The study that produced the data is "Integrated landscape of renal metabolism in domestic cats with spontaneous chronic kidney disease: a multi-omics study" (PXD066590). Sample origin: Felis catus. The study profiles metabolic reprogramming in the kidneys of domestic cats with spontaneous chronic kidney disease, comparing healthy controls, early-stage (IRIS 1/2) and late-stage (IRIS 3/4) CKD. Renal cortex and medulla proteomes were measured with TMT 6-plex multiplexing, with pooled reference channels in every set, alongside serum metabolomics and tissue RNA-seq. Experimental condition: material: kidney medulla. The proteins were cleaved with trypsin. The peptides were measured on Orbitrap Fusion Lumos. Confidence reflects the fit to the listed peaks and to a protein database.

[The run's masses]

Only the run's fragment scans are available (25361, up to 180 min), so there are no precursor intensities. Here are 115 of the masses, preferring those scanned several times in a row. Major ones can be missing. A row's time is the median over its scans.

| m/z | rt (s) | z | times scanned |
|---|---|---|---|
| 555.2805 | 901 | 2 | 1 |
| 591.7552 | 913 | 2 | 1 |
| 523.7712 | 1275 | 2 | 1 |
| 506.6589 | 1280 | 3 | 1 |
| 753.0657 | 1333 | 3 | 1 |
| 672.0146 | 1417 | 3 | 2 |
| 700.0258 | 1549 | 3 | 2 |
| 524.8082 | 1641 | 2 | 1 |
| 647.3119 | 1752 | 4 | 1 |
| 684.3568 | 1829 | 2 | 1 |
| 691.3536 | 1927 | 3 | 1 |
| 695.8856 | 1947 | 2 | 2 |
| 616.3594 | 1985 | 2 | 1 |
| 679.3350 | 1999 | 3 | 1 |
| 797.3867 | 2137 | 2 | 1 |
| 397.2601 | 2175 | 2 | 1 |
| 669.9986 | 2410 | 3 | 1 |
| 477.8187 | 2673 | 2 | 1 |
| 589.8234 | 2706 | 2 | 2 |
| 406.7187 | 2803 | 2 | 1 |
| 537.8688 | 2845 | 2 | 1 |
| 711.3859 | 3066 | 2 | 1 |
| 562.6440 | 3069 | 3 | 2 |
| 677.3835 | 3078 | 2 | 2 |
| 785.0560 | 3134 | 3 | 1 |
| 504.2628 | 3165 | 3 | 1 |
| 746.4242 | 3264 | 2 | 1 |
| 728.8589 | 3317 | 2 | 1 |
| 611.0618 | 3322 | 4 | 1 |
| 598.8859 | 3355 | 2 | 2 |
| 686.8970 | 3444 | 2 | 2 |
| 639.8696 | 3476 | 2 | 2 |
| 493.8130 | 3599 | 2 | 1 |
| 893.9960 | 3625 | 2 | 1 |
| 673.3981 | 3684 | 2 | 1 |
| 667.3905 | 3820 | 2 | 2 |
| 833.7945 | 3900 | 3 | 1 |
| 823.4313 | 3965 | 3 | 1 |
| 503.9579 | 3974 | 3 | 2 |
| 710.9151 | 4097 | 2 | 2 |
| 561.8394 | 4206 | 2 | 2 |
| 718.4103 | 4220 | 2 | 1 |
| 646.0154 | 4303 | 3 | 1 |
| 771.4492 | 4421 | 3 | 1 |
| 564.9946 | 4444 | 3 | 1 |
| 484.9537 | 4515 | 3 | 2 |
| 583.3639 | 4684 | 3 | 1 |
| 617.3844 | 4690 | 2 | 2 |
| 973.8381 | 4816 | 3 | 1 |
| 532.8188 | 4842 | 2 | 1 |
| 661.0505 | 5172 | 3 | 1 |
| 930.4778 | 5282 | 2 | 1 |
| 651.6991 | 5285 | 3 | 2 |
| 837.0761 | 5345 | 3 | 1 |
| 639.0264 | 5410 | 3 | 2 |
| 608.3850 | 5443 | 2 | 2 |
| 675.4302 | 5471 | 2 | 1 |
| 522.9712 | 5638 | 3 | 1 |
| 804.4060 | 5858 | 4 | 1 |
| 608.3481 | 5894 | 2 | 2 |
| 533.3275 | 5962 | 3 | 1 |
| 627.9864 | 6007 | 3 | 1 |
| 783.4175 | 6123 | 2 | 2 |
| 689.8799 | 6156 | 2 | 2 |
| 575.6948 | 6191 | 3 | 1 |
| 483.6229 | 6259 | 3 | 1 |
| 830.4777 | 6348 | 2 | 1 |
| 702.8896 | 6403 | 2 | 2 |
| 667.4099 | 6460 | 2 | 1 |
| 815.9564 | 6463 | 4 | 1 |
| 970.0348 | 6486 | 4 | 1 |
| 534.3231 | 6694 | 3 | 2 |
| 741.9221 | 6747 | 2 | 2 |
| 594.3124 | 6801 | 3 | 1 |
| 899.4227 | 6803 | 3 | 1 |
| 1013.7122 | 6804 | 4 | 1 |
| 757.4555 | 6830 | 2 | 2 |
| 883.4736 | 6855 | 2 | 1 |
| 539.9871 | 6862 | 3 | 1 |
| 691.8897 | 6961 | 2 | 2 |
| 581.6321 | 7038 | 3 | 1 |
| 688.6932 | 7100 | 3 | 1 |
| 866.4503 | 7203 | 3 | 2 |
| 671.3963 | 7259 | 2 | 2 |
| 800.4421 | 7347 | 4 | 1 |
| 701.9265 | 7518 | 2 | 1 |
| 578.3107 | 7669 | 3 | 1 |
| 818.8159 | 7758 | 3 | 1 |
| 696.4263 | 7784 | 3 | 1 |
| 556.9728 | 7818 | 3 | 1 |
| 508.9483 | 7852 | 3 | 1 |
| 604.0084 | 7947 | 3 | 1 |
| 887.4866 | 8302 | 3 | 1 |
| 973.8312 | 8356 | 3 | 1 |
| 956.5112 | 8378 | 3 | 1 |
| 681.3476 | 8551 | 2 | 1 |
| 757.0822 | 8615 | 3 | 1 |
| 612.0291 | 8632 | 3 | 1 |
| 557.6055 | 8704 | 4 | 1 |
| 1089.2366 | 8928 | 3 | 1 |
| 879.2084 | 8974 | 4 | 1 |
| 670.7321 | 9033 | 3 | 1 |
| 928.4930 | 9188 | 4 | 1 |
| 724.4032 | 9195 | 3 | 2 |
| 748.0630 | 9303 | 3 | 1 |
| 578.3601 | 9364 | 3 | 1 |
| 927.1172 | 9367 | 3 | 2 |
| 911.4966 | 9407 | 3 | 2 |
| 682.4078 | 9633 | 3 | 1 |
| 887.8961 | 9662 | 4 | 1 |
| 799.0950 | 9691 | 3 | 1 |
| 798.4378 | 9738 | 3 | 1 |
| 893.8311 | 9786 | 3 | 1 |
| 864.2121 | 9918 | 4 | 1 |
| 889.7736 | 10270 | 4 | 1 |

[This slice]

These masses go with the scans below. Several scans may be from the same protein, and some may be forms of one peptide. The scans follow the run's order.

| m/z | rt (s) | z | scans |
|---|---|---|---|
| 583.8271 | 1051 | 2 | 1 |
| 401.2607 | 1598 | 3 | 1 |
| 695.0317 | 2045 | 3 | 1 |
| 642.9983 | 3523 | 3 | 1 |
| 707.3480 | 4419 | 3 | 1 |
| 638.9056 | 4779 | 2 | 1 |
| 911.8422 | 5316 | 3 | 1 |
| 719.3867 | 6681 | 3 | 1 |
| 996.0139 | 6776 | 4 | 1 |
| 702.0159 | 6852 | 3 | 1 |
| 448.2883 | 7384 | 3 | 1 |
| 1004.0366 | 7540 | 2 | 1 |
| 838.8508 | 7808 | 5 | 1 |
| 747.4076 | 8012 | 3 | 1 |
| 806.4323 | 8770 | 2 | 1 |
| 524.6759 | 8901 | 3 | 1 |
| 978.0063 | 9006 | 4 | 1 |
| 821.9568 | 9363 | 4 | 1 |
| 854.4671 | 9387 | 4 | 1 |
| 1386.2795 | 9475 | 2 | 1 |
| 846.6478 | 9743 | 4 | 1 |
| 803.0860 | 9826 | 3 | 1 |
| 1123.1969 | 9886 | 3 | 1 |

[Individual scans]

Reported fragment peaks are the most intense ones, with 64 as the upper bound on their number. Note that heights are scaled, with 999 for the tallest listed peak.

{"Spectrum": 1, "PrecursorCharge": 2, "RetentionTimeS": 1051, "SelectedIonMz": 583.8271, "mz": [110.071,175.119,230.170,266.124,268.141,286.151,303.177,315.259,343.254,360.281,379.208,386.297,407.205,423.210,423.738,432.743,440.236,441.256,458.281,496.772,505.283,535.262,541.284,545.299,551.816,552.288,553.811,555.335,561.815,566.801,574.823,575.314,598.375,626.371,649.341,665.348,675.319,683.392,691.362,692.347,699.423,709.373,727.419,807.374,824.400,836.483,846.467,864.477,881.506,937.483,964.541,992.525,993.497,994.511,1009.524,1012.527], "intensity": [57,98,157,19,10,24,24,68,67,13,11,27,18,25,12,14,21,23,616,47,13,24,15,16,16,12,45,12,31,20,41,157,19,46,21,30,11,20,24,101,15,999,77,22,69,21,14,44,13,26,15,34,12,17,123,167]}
Peptide call: [TMT6plex]-IDPATHQR (prob. 0.99)
Protein: Fatty acid synthase (FASN, A0ABI7YDG3)
Peaks accounted for:
- y1 +R, 175.119
- y2 +Q, 303.177
- y3 +H, 440.236
- y4 +T, 541.284
- y6 +PA, 709.373
- y7 +D, 824.400
- b1 +[TMT6plex]-I, 343.254
- b2 +D, 458.281
- b3 +P, 555.335
- b4 +A, 626.371
- b5 +T, 727.419
- b6 +H, 864.477
- b6++, 432.743
- b7++ +Q, 496.772
- y2-NH3, 286.151
- y3-NH3, 423.210
- y6-H2O, 691.362
- y6-NH3, 692.347
- y7-NH3, 807.374
- b6-H2O, 846.467
- b6-H2O++, 423.738
- a1, 315.259
- a4, 598.375
- a5, 699.423
- a6, 836.483
- parent-H2O++, 574.823
- parent-NH3++, 575.314
- internal HQ, 266.124
- internal PATH, 407.205
- internal PATHQ, 535.262
- imm H, 110.071
- whole tag, 230.170

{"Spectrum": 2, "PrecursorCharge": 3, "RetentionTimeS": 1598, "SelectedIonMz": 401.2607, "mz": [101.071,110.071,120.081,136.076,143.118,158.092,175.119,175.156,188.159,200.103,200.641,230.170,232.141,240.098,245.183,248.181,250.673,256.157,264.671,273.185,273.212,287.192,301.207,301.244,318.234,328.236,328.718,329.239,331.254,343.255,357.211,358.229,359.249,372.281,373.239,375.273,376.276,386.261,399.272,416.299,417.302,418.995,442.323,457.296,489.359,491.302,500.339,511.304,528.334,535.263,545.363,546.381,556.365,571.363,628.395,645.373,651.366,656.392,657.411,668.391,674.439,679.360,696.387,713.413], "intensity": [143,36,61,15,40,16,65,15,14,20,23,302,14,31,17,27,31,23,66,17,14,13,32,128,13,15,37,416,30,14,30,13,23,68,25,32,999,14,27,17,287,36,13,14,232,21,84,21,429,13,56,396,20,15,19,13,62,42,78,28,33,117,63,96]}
Peptide call: [TMT6plex]-VAQQGLK[TMT6plex] (prob. 0.98)
Protein: Fatty acid synthase (FASN, A0ABI7YDG3)
Peaks accounted for:
- y1 +K[TMT6plex], 376.276
- y2 +L, 489.359
- y2++, 245.183
- y3 +G, 546.381
- y4 +Q, 674.439
- b1 +[TMT6plex]-V, 329.239
- b3 +AQ, 528.334
- b4 +Q, 656.392
- b5 +G, 713.413
- y1-NH3, 359.249
- y4-NH3, 657.411
- b3-NH3, 511.304
- b5-NH3, 696.387
- a1, 301.244
- a2, 372.281
- a3, 500.339
- a4, 628.395
- internal AQ, 200.103
- imm Q, 101.071
- whole tag, 230.170

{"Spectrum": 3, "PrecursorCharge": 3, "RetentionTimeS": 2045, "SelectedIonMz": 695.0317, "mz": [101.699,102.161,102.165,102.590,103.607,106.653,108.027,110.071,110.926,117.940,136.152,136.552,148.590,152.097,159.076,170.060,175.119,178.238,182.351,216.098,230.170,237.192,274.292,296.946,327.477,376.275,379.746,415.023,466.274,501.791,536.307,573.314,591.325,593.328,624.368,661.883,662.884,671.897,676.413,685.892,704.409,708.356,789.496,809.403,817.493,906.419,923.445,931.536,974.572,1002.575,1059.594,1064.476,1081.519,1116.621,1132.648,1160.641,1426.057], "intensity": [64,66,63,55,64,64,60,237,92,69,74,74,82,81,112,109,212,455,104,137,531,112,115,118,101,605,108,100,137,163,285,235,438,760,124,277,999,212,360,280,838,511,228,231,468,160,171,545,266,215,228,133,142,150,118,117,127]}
Peptide call: RVYATILNAGTNTDGC[Carbamidomethyl]K[TMT6plex] (prob. 0.99)
Protein: Fatty acid synthase (FASN, A0ABI7YDG3)
Peaks accounted for:
- y1 +K[TMT6plex], 376.275
- y2 +C[Carbamidomethyl], 536.307
- y3 +G, 593.328
- y4 +D, 708.356
- y5 +T, 809.403
- y6 +N, 923.445
- y8 +GT, 1081.519
- b5, 591.325
- b6 +I, 704.409
- b7 +L, 817.493
- b8 +N, 931.536
- b8++, 466.274
- b9 +A, 1002.575
- b9++, 501.791
- b10 +G, 1059.594
- b11 +T, 1160.641
- y6-NH3, 906.419
- b5-H2O, 573.314
- a6, 676.413
- a7, 789.496
- a9, 974.572
- a11, 1132.648
- internal GT, 159.076
- internal TN, 216.098
- whole tag, 230.170

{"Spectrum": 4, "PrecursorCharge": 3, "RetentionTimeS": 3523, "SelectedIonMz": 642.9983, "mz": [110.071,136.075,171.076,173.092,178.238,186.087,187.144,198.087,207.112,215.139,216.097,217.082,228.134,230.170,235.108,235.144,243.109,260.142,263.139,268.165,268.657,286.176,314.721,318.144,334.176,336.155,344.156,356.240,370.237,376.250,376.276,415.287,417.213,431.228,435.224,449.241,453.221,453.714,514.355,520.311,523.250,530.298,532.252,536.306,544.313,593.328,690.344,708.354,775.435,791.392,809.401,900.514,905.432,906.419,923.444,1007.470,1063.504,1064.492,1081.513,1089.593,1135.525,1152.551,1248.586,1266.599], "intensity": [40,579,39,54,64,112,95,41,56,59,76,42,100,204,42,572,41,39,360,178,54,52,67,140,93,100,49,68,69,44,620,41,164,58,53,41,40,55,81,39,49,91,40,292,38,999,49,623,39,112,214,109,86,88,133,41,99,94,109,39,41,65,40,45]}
Relative to scan 3, the neutral mass is about 156.10 Da lighter. Shared peaks include that scan's y1, y2, y3, y4, y5, y6 and y8. Moved by the same mass: scan 3's b5 to 435.224 (b4 here), b8 to 775.435 (b7 here).
Peptide call: VYATILNAGTNTDGC[Carbamidomethyl]K[TMT6plex] (prob. 0.99)
Protein: Fatty acid synthase (FASN, A0ABI7YDG3)
Peaks accounted for:
- y1 +K[TMT6plex], 376.276
- y2 +C[Carbamidomethyl], 536.306
- y2++, 268.657
- y3 +G, 593.328
- y4 +D, 708.354
- y5 +T, 809.401
- y6 +N, 923.444
- y8 +GT, 1081.513
- y9 +A, 1152.551
- y10 +N, 1266.599
- y11++ +L, 690.344
- b2 +VY, 263.139
- b3 +A, 334.176
- b4 +T, 435.224
- b7 +ILN, 775.435
- y2-NH3++, 260.142
- y5-H2O, 791.392
- y6-H2O, 905.432
- y6-NH3, 906.419
- y6-H2O++, 453.221
- y6-NH3++, 453.714
- y7-NH3, 1007.470
- y8-H2O, 1063.504
- y8-NH3, 1064.492
- y8-H2O++, 532.252
- y9-NH3, 1135.525
- y10-H2O, 1248.586
- b4-H2O, 417.213
- b5-H2O, 530.298
- a2, 235.144
- internal AT, 173.092
- internal NA, 186.087
- internal TI-CO, 187.144
- internal TN-H2O, 198.087
- internal YA-CO, 207.112
- internal TI, 215.139
- internal TN, 216.097
- internal TD, 217.082
- internal LN, 228.134
- internal YA, 235.108
- internal NAG, 243.109
- internal ATI-H2O, 268.165
- internal ATI, 286.176
- internal YAT-H2O, 318.144
- internal YAT, 336.155
- internal NAGT, 344.156
- internal YATI, 449.241
- imm Y, 136.075
- whole tag, 230.170

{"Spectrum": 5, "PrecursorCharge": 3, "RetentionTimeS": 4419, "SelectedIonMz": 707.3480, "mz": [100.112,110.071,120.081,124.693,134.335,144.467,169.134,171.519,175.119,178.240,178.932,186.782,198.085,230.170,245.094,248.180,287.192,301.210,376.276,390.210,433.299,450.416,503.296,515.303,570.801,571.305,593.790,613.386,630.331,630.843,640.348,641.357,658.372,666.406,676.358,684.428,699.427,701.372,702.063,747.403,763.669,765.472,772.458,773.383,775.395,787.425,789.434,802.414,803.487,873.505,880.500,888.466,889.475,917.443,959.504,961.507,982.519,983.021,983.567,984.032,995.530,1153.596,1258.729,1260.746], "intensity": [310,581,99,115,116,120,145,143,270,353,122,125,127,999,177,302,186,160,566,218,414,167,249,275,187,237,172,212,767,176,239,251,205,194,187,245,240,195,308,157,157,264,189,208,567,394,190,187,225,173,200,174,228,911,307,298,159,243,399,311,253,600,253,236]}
Peptide call: [TMT6plex]-DGLDATDPM[Oxidation]ATFHLSQR (prob. 0.99)
Protein: Fatty acid synthase (FASN, A0ABI7YDG3)
Peaks accounted for:
- y1 +R, 175.119
- y3 +SQ, 390.210
- y4 +L, 503.296
- y5 +H, 640.348
- y6 +F, 787.425
- y7 +T, 888.466
- y8 +A, 959.504
- b3 +[TMT6plex]-DGL, 515.303
- b4 +D, 630.331
- b5 +A, 701.372
- b6 +T, 802.414
- b7 +D, 917.443
- y10-NH3++, 593.790
- imm H, 110.071
- imm F, 120.081
- whole tag, 230.170

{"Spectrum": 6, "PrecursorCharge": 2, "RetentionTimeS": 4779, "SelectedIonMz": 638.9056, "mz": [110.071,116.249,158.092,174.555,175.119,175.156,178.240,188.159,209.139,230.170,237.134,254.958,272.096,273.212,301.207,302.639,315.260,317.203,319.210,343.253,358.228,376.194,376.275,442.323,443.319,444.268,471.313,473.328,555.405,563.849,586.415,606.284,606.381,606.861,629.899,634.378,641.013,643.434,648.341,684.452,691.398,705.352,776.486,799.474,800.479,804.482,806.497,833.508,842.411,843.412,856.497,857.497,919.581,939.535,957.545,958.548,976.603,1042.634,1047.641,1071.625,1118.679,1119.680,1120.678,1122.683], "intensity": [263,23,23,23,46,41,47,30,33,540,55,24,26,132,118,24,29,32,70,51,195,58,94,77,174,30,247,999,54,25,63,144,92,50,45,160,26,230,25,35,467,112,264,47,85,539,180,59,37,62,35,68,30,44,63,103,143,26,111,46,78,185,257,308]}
Peptide call: [TMT6plex]-AGLYGLPK[TMT6plex] (prob. 0.99)
Protein: Fatty acid synthase (FASN, A0ABI7YDG3)
Peaks accounted for:
- y1 +K[TMT6plex], 376.275
- y2 +P, 473.328
- y3 +L, 586.415
- y4 +G, 643.434
- y5 +Y, 806.497
- y6 +L, 919.581
- y7 +G, 976.603
- b1 +[TMT6plex]-A, 301.207
- b2 +G, 358.228
- b3 +L, 471.313
- b4 +Y, 634.378
- b5 +G, 691.398
- b6 +L, 804.482
- a1, 273.212
- a3, 443.319
- a4, 606.381
- a6, 776.486
- parent-H2O++, 629.899
- whole tag, 230.170

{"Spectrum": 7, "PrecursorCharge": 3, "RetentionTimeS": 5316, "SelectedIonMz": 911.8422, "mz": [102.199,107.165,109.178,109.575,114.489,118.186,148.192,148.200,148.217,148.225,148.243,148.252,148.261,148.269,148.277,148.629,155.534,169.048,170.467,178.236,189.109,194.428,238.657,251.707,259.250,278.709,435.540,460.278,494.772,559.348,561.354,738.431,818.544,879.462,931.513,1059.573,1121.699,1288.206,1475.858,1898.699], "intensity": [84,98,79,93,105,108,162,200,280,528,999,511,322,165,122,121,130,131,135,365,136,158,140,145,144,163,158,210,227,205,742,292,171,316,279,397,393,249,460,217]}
Peptide call: [TMT6plex]-MVVSGLDGAQAPQEPPK[TMT6plex]QGLPR (prob. 0.90)
Protein: Fatty acid synthase (FASN, A0ABI7YDG3)
Peaks accounted for:
- y8, 1121.699
- y8++, 561.354
- y11 +PQE, 1475.858
- y11++, 738.431
- b2 +[TMT6plex]-MV, 460.278
- b3 +V, 559.348
- b7, 931.513
- b9 +GA, 1059.573

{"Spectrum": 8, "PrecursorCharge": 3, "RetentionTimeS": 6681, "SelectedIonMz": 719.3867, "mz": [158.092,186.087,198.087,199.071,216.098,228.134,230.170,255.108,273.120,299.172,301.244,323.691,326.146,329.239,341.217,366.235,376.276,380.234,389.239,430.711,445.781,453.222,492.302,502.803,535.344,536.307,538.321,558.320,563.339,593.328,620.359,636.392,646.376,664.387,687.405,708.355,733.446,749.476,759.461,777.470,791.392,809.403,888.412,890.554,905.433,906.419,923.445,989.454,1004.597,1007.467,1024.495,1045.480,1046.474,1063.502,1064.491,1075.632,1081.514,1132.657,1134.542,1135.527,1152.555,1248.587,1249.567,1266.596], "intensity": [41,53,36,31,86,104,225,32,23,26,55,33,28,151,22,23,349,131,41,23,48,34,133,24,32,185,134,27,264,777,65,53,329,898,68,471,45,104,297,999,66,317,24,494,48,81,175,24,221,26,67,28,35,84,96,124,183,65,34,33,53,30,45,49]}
Relative to scan 4, the neutral mass is about 229.17 Da heavier. Recurring here: scan 4's y2, y3, y4, y5, y6, y8, y9 and y10. Moved by the same mass: scan 4's b2 to 492.302, b3 to 563.339, b4 to 664.387, b7 to 1004.597.
Peptide call: [TMT6plex]-VYATILNAGTNTDGC[Carbamidomethyl]K[TMT6plex] (prob. 0.99)
Protein: Fatty acid synthase (FASN, A0ABI7YDG3)
Peaks accounted for:
- y1 +K[TMT6plex], 376.276
- y2 +C[Carbamidomethyl], 536.307
- y3 +G, 593.328
- y4 +D, 708.355
- y5 +T, 809.403
- y6 +N, 923.445
- y7 +T, 1024.495
- y8 +G, 1081.514
- y9 +A, 1152.555
- y10 +N, 1266.596
- b1 +[TMT6plex]-V, 329.239
- b2 +Y, 492.302
- b3 +A, 563.339
- b4 +T, 664.387
- b5 +I, 777.470
- b6 +L, 890.554
- b7 +N, 1004.597
- b8 +A, 1075.632
- b9 +G, 1132.657
- y5-H2O, 791.392
- y6-H2O, 905.433
- y6-NH3, 906.419
- y6-H2O++, 453.222
- y7-NH3, 1007.467
- y8-H2O, 1063.502
- y8-NH3, 1064.491
- y9-H2O, 1134.542
- y9-NH3, 1135.527
- y10-H2O, 1248.587
- y10-NH3, 1249.567
- b4-H2O, 646.376
- b5-H2O, 759.461
- a1, 301.244
- a3, 535.344
- a4, 636.392
- a5, 749.476
- internal NA-CO, 158.092
- internal NA, 186.087
- internal TN-H2O, 198.087
- internal TN, 216.098
- internal LN, 228.134
- internal GTN-H2O, 255.108
- internal GTN, 273.120
- internal LNA, 299.172
- internal ILN, 341.217
- whole tag, 230.170

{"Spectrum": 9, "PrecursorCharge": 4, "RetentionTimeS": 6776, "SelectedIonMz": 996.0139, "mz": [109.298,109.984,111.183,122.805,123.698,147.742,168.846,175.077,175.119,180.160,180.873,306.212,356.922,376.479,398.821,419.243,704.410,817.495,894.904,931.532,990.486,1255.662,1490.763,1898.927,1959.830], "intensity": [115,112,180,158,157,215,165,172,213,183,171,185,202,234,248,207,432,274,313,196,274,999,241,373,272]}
Against scan 3, this peptide measures about 1897.95 Da heavier. Recurring here: that scan's b6, b7 and b8.
Peptide call: RVYATILNAGTNTDGC[Carbamidomethyl]K[TMT6plex]EQGVTFPSGEVQEQLIR (prob. 0.60)
Protein: Fatty acid synthase (FASN, A0ABI7YDG3), if the peptide is right
Peaks accounted for:
- y1 +R, 175.119
- y11, 1255.662
- b3 +RVY, 419.243
- b6 +ATI, 704.410
- b7 +L, 817.495
- b8 +N, 931.532
- b14, 1490.763

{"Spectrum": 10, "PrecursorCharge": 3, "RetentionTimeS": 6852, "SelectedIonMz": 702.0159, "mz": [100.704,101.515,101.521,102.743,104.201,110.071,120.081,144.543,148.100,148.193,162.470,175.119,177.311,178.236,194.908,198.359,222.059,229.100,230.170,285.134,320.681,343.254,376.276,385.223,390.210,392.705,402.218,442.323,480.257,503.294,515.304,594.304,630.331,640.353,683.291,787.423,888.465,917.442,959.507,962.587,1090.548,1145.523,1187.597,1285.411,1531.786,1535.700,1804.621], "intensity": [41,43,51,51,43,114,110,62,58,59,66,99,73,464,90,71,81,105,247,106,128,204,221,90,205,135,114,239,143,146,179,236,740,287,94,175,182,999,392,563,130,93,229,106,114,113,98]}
Compared with scan 5, this peptide measures about 16.00 Da lighter. Recurring here: scan 5's b7, y1, y3, y4, y5, y6, y7 and y8.
Peptide call: [TMT6plex]-DGLDATDPMATFHLSQR (prob. 0.99)
Protein: Fatty acid synthase (FASN, A0ABI7YDG3)
Peaks accounted for:
- y1 +R, 175.119
- y3 +SQ, 390.210
- y4 +L, 503.294
- y5 +H, 640.353
- y5++, 320.681
- y6 +F, 787.423
- y7 +T, 888.465
- y8 +A, 959.507
- y8++, 480.257
- y9 +M, 1090.548
- y10 +P, 1187.597
- y10++, 594.304
- b2 +[TMT6plex]-DG, 402.218
- b3 +L, 515.304
- b4 +D, 630.331
- b7 +ATD, 917.442
- internal PM, 229.100
- internal FH, 285.134
- imm H, 110.071
- imm F, 120.081
- whole tag, 230.170

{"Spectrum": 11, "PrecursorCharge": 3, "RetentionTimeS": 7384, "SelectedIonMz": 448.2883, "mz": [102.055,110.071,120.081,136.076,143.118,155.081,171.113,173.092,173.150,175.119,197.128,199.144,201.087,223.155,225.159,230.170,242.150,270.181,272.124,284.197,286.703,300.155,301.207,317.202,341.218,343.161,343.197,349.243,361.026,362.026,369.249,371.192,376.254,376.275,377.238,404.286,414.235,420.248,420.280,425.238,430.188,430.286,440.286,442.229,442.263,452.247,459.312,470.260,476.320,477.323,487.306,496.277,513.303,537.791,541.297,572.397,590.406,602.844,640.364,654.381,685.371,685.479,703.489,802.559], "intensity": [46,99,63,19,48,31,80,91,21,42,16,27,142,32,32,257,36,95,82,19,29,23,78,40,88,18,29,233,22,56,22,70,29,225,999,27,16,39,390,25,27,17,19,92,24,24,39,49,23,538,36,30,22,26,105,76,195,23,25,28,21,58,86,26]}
Peptide call: AEAVVAVLLTK[TMT6plex] (prob. 0.99)
Protein: Fatty acid synthase (FASN, A0ABI7YDG3)
Peaks accounted for:
- y1 +K[TMT6plex], 376.275
- y2 +T, 477.323
- y3 +L, 590.406
- y4 +L, 703.489
- y5 +V, 802.559
- b2 +AE, 201.087
- b3 +A, 272.124
- b4 +V, 371.192
- b5 +V, 470.260
- b6 +A, 541.297
- b7 +V, 640.364
- y2-H2O, 459.312
- y3-H2O, 572.397
- y3-H2O++, 286.703
- y4-H2O, 685.479
- b5-H2O, 452.247
- a2, 173.092
- a4, 343.197
- a5, 442.263
- a6, 513.303
- internal AVV, 270.181
- internal AVL, 284.197
- internal EAV, 300.155
- internal AVVA, 341.218
- internal VVAV, 369.249
- imm E, 102.055
- whole tag, 230.170

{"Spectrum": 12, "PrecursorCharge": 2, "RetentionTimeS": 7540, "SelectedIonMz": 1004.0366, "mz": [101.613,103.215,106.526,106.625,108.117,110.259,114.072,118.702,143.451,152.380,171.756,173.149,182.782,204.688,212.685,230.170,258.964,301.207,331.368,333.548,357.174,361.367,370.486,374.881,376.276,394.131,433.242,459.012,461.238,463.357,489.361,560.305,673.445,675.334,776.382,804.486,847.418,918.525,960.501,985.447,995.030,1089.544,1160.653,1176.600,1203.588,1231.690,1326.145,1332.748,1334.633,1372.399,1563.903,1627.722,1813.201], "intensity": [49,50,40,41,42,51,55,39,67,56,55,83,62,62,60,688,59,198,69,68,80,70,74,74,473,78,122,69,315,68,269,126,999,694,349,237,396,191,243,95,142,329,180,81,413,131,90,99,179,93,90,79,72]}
Peptide call: [TMT6plex]-AC[Carbamidomethyl]VDTALENMPSLK[TMT6plex] (prob. 0.99)
Protein: Fatty acid synthase (FASN, A0ABI7YDG3)
Peaks accounted for:
- y1 +K[TMT6plex], 376.276
- y2 +L, 489.361
- y4 +PS, 673.445
- y5 +M, 804.486
- y6 +N, 918.525
- y8 +LE, 1160.653
- y9 +A, 1231.690
- y10 +T, 1332.748
- b1 +[TMT6plex]-A, 301.207
- b2 +C[Carbamidomethyl], 461.238
- b3 +V, 560.305
- b4 +D, 675.334
- b5 +T, 776.382
- b6 +A, 847.418
- b7 +L, 960.501
- b8 +E, 1089.544
- b9 +N, 1203.588
- b10 +M, 1334.633
- a2, 433.242
- parent-H2O++, 995.030
- internal LEN, 357.174
- whole tag, 230.170

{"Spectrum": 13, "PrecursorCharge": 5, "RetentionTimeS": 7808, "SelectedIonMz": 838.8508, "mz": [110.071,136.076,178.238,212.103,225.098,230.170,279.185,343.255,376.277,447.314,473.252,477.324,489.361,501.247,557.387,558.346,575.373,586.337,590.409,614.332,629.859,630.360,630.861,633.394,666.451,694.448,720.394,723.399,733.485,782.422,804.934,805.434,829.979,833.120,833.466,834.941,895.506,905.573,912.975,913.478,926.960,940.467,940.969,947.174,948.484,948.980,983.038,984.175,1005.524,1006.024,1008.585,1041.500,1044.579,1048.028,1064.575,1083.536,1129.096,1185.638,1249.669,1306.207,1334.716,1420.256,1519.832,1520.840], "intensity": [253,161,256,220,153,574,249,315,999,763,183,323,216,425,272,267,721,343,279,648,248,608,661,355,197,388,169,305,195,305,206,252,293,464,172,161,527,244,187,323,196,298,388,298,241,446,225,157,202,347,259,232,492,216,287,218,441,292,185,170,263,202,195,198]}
Peptide call: LYSHIPALLNTQPMLQLEYTATDRHPQALEAVQAK[TMT6plex] (prob. 0.90)
Protein: Fatty acid synthase (FASN, A0ABI7YDG3)
Peaks accounted for:
- y1 +K[TMT6plex], 376.277
- y2 +A, 447.314
- y3 +Q, 575.373
- y16++, 983.038
- y17++ +Y, 1064.575
- y18++ +E, 1129.096
- y19++ +L, 1185.638
- y20++ +Q, 1249.669
- y21++ +L, 1306.207
- y23++ +PM, 1420.256
- y23+++, 947.174
- b4, 501.247
- b5 +I, 614.332
- b7 +PA, 782.422
- b8 +L, 895.506
- b9 +L, 1008.585
- y3-NH3, 558.346
- b12-NH3, 1334.716
- a4, 473.252
- a5, 586.337
- imm H, 110.071
- imm Y, 136.076
- whole tag, 230.170

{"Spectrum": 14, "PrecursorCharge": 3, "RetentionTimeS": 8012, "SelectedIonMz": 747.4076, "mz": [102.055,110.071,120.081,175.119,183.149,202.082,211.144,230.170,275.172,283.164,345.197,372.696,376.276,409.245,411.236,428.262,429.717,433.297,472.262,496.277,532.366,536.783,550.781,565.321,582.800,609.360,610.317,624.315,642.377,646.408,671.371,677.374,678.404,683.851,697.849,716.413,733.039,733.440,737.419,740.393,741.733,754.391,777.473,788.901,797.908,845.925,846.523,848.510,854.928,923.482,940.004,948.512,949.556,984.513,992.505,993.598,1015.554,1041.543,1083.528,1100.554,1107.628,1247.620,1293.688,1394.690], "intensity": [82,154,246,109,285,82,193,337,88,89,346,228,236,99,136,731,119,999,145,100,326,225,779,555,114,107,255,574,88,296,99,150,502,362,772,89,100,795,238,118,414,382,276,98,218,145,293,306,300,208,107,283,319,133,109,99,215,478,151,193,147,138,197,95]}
Peptide call: [TMT6plex]-DQRDNLEFFLSNVGK[TMT6plex] (prob. 0.99)
Protein: Fatty acid synthase (FASN, A0ABI7YDG3)
Peaks accounted for:
- y1 +K[TMT6plex], 376.276
- y2 +G, 433.297
- y3 +V, 532.366
- y4 +N, 646.408
- y5 +S, 733.440
- y6 +L, 846.523
- y7 +F, 993.598
- y14++, 948.512
- b1 +[TMT6plex]-D, 345.197
- b4++ +QRD, 372.696
- b5++ +N, 429.717
- b7 +LE, 1100.554
- b7++, 550.781
- b8 +F, 1247.620
- b8++, 624.315
- b9 +F, 1394.690
- b9++, 697.849
- b10++ +L, 754.391
- b11++ +S, 797.908
- b12++ +N, 854.928
- y5-NH3, 716.413
- y14-NH3++, 940.004
- b7-NH3, 1083.528
- b11-H2O++, 788.901
- b12-H2O++, 845.925
- parent-NH3+++, 741.733
- internal SN, 202.082
- imm E, 102.055
- imm F, 120.081
- whole tag, 230.170

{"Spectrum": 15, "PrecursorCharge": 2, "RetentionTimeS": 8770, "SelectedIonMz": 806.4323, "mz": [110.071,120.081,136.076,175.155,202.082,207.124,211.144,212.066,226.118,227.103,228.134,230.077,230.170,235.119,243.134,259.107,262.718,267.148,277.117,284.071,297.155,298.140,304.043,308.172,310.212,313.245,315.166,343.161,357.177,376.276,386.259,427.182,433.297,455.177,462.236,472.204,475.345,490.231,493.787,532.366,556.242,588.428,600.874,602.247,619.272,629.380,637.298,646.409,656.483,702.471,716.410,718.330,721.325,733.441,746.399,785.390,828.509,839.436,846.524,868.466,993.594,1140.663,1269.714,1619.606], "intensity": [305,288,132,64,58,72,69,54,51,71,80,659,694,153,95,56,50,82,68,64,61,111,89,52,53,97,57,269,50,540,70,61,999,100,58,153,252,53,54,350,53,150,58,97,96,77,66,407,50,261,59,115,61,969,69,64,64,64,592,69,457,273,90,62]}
Relative to scan 14, this peptide measures about 628.35 Da lighter. Recurring here: scan 14's y1, y2, y3, y4, y5, y6 and y7. Shifted by that mass: that scan's b7 to 472.204 (b4 here), b8 to 619.272 (b5 here).
Peptide call: DNLEFFLSNVGK[TMT6plex] (prob. 0.99)
Protein: Fatty acid synthase (FASN, A0ABI7YDG3)
Peaks accounted for:
- y1 +K[TMT6plex], 376.276
- y2 +G, 433.297
- y3 +V, 532.366
- y4 +N, 646.409
- y5 +S, 733.441
- y6 +L, 846.524
- y7 +F, 993.594
- y8 +F, 1140.663
- y9 +E, 1269.714
- b2 +DN, 230.077
- b3 +L, 343.161
- b4 +E, 472.204
- b5 +F, 619.272
- y4-NH3, 629.380
- y5-NH3, 716.410
- y6-H2O, 828.509
- b2-H2O, 212.066
- b4-NH3, 455.177
- b5-NH3, 602.247
- a2, 202.082
- a3, 315.166
- internal NL, 228.134
- internal LE, 243.134
- internal EF-H2O, 259.107
- internal EF, 277.117
- internal NLE, 357.177
- internal FLSN, 462.236
- imm F, 120.081
- whole tag, 230.170

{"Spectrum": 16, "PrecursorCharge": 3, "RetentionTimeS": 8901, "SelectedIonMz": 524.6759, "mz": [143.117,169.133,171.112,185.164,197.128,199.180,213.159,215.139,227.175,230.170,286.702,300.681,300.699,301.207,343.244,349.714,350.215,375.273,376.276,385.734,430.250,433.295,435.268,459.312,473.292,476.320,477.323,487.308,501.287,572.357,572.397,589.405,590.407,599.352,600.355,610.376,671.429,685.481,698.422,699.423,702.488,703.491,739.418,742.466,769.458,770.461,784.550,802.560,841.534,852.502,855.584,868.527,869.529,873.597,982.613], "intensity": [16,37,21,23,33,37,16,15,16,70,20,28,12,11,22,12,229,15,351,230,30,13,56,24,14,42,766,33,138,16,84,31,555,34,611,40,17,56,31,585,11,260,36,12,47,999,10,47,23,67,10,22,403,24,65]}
Compared with scan 11, this peptide measures about 229.16 Da heavier. Recurring here: that scan's y1, y2, y3, y4 and y5. Shifted by that mass: scan 11's b2 to 430.250, b3 to 501.287, b4 to 600.355, b5 to 699.423, b6 to 770.461.
Peptide call: [TMT6plex]-AEAVVAVLLTK[TMT6plex] (prob. 0.99)
Protein: Fatty acid synthase (FASN, A0ABI7YDG3)
Peaks accounted for:
- y1 +K[TMT6plex], 376.276
- y2 +T, 477.323
- y3 +L, 590.407
- y4 +L, 703.491
- y5 +V, 802.560
- y6 +A, 873.597
- b1 +[TMT6plex]-A, 301.207
- b2 +E, 430.250
- b3 +A, 501.287
- b4 +V, 600.355
- b5 +V, 699.423
- b6 +A, 770.461
- b7 +V, 869.529
- b8 +L, 982.613
- y2-H2O, 459.312
- y3-H2O, 572.397
- y3-H2O++, 286.702
- y4-H2O, 685.481
- y4-H2O++, 343.244
- y5-H2O, 784.550
- y6-H2O, 855.584
- a3, 473.292
- a4, 572.357
- a5, 671.429
- a6, 742.466
- a7, 841.534
- internal AV-CO, 143.117
- internal AV, 171.112
- internal VL-CO, 185.164
- internal LT-H2O, 197.128
- internal LL-CO, 199.180
- internal VL, 213.159
- internal LT, 215.139
- internal LL, 227.175
- whole tag, 230.170

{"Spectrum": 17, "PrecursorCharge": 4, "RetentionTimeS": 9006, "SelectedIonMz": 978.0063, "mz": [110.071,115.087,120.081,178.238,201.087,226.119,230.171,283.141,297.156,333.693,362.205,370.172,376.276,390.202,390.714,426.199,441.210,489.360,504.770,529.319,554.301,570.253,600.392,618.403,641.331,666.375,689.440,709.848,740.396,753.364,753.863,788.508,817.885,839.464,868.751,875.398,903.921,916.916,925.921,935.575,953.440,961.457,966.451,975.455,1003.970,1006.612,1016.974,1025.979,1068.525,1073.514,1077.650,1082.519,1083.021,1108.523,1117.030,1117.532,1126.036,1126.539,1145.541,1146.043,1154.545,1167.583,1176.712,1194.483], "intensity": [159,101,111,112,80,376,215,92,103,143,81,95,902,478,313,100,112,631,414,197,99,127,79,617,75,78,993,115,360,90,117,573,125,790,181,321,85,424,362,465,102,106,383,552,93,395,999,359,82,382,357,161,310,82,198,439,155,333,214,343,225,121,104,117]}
Peptide call: [TMT6plex]-C[Carbamidomethyl]PPGVVPAC[Carbamidomethyl]HNSEDTVTISGPQAEVAAFVAELK[TMT6plex] (prob. 0.99)
Protein: Fatty acid synthase (FASN, A0ABI7YDG3)
Peaks accounted for:
- y1 +K[TMT6plex], 376.276
- y2 +L, 489.360
- y3 +E, 618.403
- y4 +A, 689.440
- y5 +V, 788.508
- y6 +F, 935.575
- y7 +A, 1006.612
- y8 +A, 1077.650
- y9 +V, 1176.712
- b1 +[TMT6plex]-C[Carbamidomethyl], 390.202
- b4 +PPG, 641.331
- b5 +V, 740.396
- b6 +V, 839.464
- b9 +PAC[Carbamidomethyl], 1167.583
- b11++ +HN, 709.848
- b12++ +S, 753.364
- b13++ +E, 817.885
- b14++ +D, 875.398
- b15++ +T, 925.921
- b16++ +V, 975.455
- b17++ +T, 1025.979
- b18++ +I, 1082.519
- b19++ +S, 1126.036
- b20++ +G, 1154.545
- y3-H2O, 600.392
- b15-H2O++, 916.916
- b16-H2O++, 966.451
- b17-H2O++, 1016.974
- b18-H2O++, 1073.514
- b19-H2O++, 1117.030
- b19-NH3++, 1117.532
- b20-H2O++, 1145.541
- b20-NH3++, 1146.043
- a1, 362.205
- internal AE, 201.087
- internal PQ, 226.119
- internal GPQ, 283.141
- internal PQA, 297.156
- internal SGPQ, 370.172
- internal PQAE, 426.199
- imm H, 110.071
- imm F, 120.081
- whole tag, 230.171
- b12++ iso1, 753.863
- b18++ iso1, 1083.021
- b19++ iso1, 1126.539

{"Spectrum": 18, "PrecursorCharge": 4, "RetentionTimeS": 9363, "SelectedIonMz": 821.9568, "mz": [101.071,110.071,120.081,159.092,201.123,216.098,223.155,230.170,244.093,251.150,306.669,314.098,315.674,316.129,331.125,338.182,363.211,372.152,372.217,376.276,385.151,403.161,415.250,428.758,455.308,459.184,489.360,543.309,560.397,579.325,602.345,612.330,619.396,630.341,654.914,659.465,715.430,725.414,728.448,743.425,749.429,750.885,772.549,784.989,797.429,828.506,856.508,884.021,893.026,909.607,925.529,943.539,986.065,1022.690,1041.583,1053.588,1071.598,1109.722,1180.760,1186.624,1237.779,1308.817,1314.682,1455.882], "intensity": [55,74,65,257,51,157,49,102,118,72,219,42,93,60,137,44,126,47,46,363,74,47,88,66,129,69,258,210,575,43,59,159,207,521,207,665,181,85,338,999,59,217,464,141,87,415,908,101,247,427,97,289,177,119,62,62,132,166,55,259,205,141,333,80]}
Peptide call: [TMT6plex]-GQQSLLSQDQWESLFAGASLHLVALK[TMT6plex] (prob. 0.99)
Protein: Fatty acid synthase (FASN, A0ABI7YDG3)
Peaks accounted for:
- y1 +K[TMT6plex], 376.276
- y2 +L, 489.360
- y3 +A, 560.397
- y4 +V, 659.465
- y5 +L, 772.549
- y6 +H, 909.607
- y6++, 455.308
- y7 +L, 1022.690
- y8 +S, 1109.722
- y9 +A, 1180.760
- y10 +G, 1237.779
- y10++, 619.396
- y11 +A, 1308.817
- y11++, 654.914
- y12 +F, 1455.882
- y12++, 728.448
- y13++ +L, 784.989
- y14++ +S, 828.506
- y15++ +E, 893.026
- y16++ +W, 986.065
- b2 +[TMT6plex]-GQ, 415.250
- b3 +Q, 543.309
- b4 +S, 630.341
- b5 +L, 743.425
- b6 +L, 856.508
- b7 +S, 943.539
- b8 +Q, 1071.598
- b9 +D, 1186.624
- b10 +Q, 1314.682
- y15-H2O++, 884.021
- y17-NH3++, 1041.583
- b4-H2O, 612.330
- b5-H2O, 725.414
- b7-H2O, 925.529
- b8-H2O, 1053.588
- a4, 602.345
- a5, 715.430
- internal SL, 201.123
- internal QS, 216.098
- internal LH-CO, 223.155
- internal QD, 244.093
- internal LH, 251.150
- internal WE, 316.129
- internal SQD, 331.125
- internal SLH, 338.182
- internal QDQ, 372.152
- internal WES-H2O, 385.151
- internal WES, 403.161
- internal SQDQ, 459.184
- imm Q, 101.071
- imm H, 110.071
- imm F, 120.081
- imm W, 159.092
- whole tag, 230.170

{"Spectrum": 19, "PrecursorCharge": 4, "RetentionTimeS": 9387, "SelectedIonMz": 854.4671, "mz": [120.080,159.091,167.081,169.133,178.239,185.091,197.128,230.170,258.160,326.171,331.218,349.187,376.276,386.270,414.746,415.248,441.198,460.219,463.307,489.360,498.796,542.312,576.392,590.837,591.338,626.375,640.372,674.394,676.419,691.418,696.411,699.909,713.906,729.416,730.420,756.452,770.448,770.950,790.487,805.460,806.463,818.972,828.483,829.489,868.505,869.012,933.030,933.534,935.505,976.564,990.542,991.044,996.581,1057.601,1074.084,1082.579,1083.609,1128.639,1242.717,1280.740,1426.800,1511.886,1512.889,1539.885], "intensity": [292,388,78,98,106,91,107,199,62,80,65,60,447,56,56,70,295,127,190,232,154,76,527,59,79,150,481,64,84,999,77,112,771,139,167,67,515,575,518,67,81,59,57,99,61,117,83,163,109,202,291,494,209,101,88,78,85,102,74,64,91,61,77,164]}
Peptide call: [TMT6plex]-RPVLWDSPVFLPVEDPSFQWVN[Deamidated]SLK[TMT6plex] (prob. 0.99)
Protein: Fatty acid synthase (FASN, A0ABI7YDG3)
Peaks accounted for:
- y1 +K[TMT6plex], 376.276
- y2 +L, 489.360
- y3 +S, 576.392
- y4 +N[Deamidated], 691.418
- y5 +V, 790.487
- y6 +W, 976.564
- b1 +[TMT6plex]-R, 386.270
- b6, 996.581
- b6++, 498.796
- b7 +S, 1083.609
- b7++, 542.312
- b8++ +P, 590.837
- b9++ +V, 640.372
- b10 +F, 1426.800
- b10++, 713.906
- b11 +L, 1539.885
- b11++, 770.448
- b12++ +P, 818.972
- b13++ +V, 868.505
- b14++ +E, 933.030
- b15++ +D, 990.542
- b17++ +PS, 1082.579
- y4-NH3, 674.394
- a11, 1511.886
- internal SP-H2O, 167.081
- internal PV-CO, 169.133
- internal SP, 185.091
- internal PV, 197.128
- internal PVE, 326.171
- internal PVED, 441.198
- internal PSFQ, 460.219
- imm F, 120.080
- imm W, 159.091
- whole tag, 230.170
- b8++ iso1, 591.338
- b11++ iso1, 770.950
- b13++ iso1, 869.012
- b14++ iso1, 933.534
- b15++ iso1, 991.044
- a11 iso1, 1512.889

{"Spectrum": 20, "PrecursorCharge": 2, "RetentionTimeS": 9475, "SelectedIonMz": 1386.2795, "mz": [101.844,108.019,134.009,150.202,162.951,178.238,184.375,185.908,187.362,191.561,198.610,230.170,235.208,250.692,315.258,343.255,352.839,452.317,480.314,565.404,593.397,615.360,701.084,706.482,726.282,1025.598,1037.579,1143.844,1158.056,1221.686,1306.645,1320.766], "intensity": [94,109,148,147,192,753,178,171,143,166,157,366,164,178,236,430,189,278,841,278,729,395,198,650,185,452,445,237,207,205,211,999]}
Peptide call: [TMT6plex]-LHLLGFDVNPN[Deamidated]GLLPPVEFPVPR selected as M+1 (prob. 0.85)
Protein: Fatty acid synthase (FASN, A0ABI7YDG3)
Peaks accounted for:
- y5, 615.360
- y9, 1037.579
- y12 +GLL, 1320.766
- b1 +[TMT6plex]-L, 343.255
- b2 +H, 480.314
- b3 +L, 593.397
- b4 +L, 706.482
- b7 +GFD, 1025.598
- b9-NH3, 1221.686
- a1, 315.258
- a2, 452.317
- a3, 565.404
- whole tag, 230.170

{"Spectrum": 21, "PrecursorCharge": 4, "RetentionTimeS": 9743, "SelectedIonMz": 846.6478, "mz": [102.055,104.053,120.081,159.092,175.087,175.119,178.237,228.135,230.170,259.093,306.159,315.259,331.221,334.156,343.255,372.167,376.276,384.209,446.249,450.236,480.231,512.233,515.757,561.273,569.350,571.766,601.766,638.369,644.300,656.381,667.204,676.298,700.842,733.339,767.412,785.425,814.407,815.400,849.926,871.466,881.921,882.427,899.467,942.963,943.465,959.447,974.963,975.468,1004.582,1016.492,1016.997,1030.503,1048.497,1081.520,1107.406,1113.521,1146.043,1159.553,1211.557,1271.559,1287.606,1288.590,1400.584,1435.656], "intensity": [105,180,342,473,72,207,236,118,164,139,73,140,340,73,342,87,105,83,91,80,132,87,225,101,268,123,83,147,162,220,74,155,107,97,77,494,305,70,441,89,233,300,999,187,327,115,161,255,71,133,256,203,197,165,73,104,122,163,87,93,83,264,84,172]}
Peptide call: [TMT6plex]-LPESENMEEFWANLIGGVDM[Oxidation]VTDDDRR (prob. 0.99)
Protein: Fatty acid synthase (FASN, A0ABI7YDG3)
Peaks accounted for:
- y1 +R, 175.119
- y2 +R, 331.221
- y3 +D, 446.249
- y4 +D, 561.273
- y5 +D, 676.298
- y8++ +M[Oxidation]VT, 512.233
- y16++, 881.921
- y17++ +W, 974.963
- y18++ +F, 1048.497
- b1 +[TMT6plex]-L, 343.255
- b3 +PE, 569.350
- b4 +S, 656.381
- b5 +E, 785.425
- b6 +N, 899.467
- b7 +M, 1030.503
- b8 +E, 1159.553
- b9 +E, 1288.590
- b10 +F, 1435.656
- y8-CH4SO++, 480.231
- y16-CH4SO++, 849.926
- y17-CH4SO++, 942.963
- y18-CH4SO++, 1016.492
- b4-H2O, 638.369
- b5-H2O, 767.412
- b9-NH3, 1271.559
- a1, 315.259
- a6, 871.466
- internal NL, 228.135
- internal EE, 259.093
- internal FW-CO, 306.159
- internal FW, 334.156
- internal WAN, 372.167
- imm E, 102.055
- imm M, 104.053
- imm F, 120.081
- imm W, 159.092
- whole tag, 230.170
- y16++ iso1, 882.427
- y17-CH4SO++ iso1, 943.465
- y17++ iso1, 975.468
- y18-CH4SO++ iso1, 1016.997

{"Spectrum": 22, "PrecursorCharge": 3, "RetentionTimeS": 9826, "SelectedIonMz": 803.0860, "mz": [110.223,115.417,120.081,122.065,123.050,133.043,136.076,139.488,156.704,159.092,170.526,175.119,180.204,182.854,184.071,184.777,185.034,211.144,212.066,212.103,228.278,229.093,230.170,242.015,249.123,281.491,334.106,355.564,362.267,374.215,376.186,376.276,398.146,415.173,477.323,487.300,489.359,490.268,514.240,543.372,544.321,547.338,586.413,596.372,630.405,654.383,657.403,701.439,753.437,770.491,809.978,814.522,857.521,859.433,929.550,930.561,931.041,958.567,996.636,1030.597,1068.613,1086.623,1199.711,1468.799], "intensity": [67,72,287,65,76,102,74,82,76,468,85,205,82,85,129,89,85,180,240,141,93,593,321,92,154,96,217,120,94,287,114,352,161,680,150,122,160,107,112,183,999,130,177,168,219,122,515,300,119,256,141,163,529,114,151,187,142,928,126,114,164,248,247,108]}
Peptide call: NNWVTFLDAM[Oxidation]LQTSILGLAQR (prob. 0.99)
Protein: Fatty acid synthase (FASN, A0ABI7YDG3)
Peaks accounted for:
- y1 +R, 175.119
- y3 +AQ, 374.215
- y4 +L, 487.300
- y5 +G, 544.321
- y6 +L, 657.403
- y7 +I, 770.491
- y8 +S, 857.521
- y9 +T, 958.567
- y10 +Q, 1086.623
- y11 +L, 1199.711
- b2 +NN, 229.093
- b3 +W, 415.173
- b4 +V, 514.240
- y10-H2O, 1068.613
- b2-NH3, 212.066
- b3-NH3, 398.146
- internal TF, 249.123
- internal DAM[Oxidation], 334.106
- internal FLD, 376.186
- imm F, 120.081
- imm W, 159.092

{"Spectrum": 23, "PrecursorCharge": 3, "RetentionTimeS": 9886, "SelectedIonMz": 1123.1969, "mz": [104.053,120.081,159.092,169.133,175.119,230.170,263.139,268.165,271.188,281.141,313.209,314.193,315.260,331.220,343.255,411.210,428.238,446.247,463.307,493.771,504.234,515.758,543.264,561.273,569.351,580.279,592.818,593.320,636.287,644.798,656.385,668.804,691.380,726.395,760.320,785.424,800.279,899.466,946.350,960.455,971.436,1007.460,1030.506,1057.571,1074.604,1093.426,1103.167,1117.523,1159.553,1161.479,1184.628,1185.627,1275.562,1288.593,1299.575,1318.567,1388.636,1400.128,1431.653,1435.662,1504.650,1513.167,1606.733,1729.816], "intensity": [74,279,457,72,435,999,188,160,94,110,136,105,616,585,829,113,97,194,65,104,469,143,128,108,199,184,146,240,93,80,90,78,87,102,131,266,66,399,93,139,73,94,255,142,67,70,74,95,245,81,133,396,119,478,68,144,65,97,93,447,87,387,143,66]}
Compared with scan 21, this peptide measures about 15.99 Da lighter. Recurring here: that scan's b7, b8, b9, b10, y1, y2, y3 and y4. Shifted by that mass, divided by the ion's charge: scan 21's y8++ to 504.234.
Peptide call: [TMT6plex]-LPESENMEEFWANLIGGVDMVTDDDRR (prob. 0.99)
Protein: Fatty acid synthase (FASN, A0ABI7YDG3)
Peaks accounted for:
- y1 +R, 175.119
- y2 +R, 331.220
- y3 +D, 446.247
- y4 +D, 561.273
- y4++, 281.141
- y8, 1007.460
- y8++, 504.234
- y24++, 1400.128
- y26++ +PE, 1513.167
- b1 +[TMT6plex]-L, 343.255
- b3 +PE, 569.351
- b4 +S, 656.385
- b5 +E, 785.424
- b6 +N, 899.466
- b7 +M, 1030.506
- b8 +E, 1159.553
- b9 +E, 1288.593
- b10 +F, 1435.662
- y2-H2O, 313.209
- y2-NH3, 314.193
- y3-H2O, 428.238
- y4-H2O, 543.264
- y6-NH3, 760.320
- y12-NH3, 1318.567
- y13-NH3, 1431.653
- y16-NH3, 1729.816
- y26-NH3++, 1504.650
- a1, 315.260
- parent-NH3+++, 1117.523
- imm M, 104.053
- imm F, 120.081
- imm W, 159.092
- whole tag, 230.170

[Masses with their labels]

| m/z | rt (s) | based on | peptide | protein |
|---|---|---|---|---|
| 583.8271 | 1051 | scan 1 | [TMT6plex]-IDPATHQR | FASN |
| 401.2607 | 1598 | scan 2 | [TMT6plex]-VAQQGLK[TMT6plex] | FASN |
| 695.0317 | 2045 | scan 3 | RVYATILNAGTNTDGC[Carbamidomethyl]K[TMT6plex] | FASN |
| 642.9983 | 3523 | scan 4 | VYATILNAGTNTDGC[Carbamidomethyl]K[TMT6plex] | FASN |
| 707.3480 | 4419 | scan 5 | [TMT6plex]-DGLDATDPM[Oxidation]ATFHLSQR | FASN |
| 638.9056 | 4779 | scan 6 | [TMT6plex]-AGLYGLPK[TMT6plex] | FASN |
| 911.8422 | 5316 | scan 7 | [TMT6plex]-MVVSGLDGAQAPQEPPK[TMT6plex]QGLPR | FASN |
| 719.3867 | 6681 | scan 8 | [TMT6plex]-VYATILNAGTNTDGC[Carbamidomethyl]K[TMT6plex] | FASN |
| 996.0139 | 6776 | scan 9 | RVYATILNAGTNTDGC[Carbamidomethyl]K[TMT6plex]EQGVTFPSGEVQEQLIR (uncertain) | FASN, if the peptide is right |
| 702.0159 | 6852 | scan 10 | [TMT6plex]-DGLDATDPMATFHLSQR | FASN |
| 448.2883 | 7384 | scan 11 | AEAVVAVLLTK[TMT6plex] | FASN |
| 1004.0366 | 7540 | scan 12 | [TMT6plex]-AC[Carbamidomethyl]VDTALENMPSLK[TMT6plex] | FASN |
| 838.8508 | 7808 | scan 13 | LYSHIPALLNTQPMLQLEYTATDRHPQALEAVQAK[TMT6plex] | FASN |
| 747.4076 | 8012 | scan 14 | [TMT6plex]-DQRDNLEFFLSNVGK[TMT6plex] | FASN |
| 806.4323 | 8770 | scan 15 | DNLEFFLSNVGK[TMT6plex] | FASN |
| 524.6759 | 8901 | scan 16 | [TMT6plex]-AEAVVAVLLTK[TMT6plex] | FASN |
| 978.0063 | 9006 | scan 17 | [TMT6plex]-C[Carbamidomethyl]PPGVVPAC[Carbamidomethyl]HNSEDTVTISGPQAEVAAFVAELK[TMT6plex] | FASN |
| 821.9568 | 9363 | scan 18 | [TMT6plex]-GQQSLLSQDQWESLFAGASLHLVALK[TMT6plex] | FASN |
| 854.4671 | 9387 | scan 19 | [TMT6plex]-RPVLWDSPVFLPVEDPSFQWVN[Deamidated]SLK[TMT6plex] | FASN |
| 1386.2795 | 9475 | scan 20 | [TMT6plex]-LHLLGFDVNPN[Deamidated]GLLPPVEFPVPR selected as M+1 | FASN |
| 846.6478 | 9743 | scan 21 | [TMT6plex]-LPESENMEEFWANLIGGVDM[Oxidation]VTDDDRR | FASN |
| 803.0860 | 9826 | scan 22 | NNWVTFLDAM[Oxidation]LQTSILGLAQR | FASN |
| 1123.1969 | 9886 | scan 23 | [TMT6plex]-LPESENMEEFWANLIGGVDMVTDDDRR | FASN |

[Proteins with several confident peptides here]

- Scans 1, 2, 3, 4, 5, 6, 7, 8, 10, 11, 12, 13, 14, 15, 16, 17, 18, 19, 20, 21, 22 and 23: 18 peptides of Fatty acid synthase (FASN, A0ABI7YDG3). These scans cover residues 166-192, 195-202, 378-388, 394-410, 787-819, 941-978, 1127-1143, 1179-1199, 1212-1219, 1307-1335, 1381-1394, 1407-1441, 1523-1548 and 1561-1585 of its 2668 residues. Scan 9 may belong here too.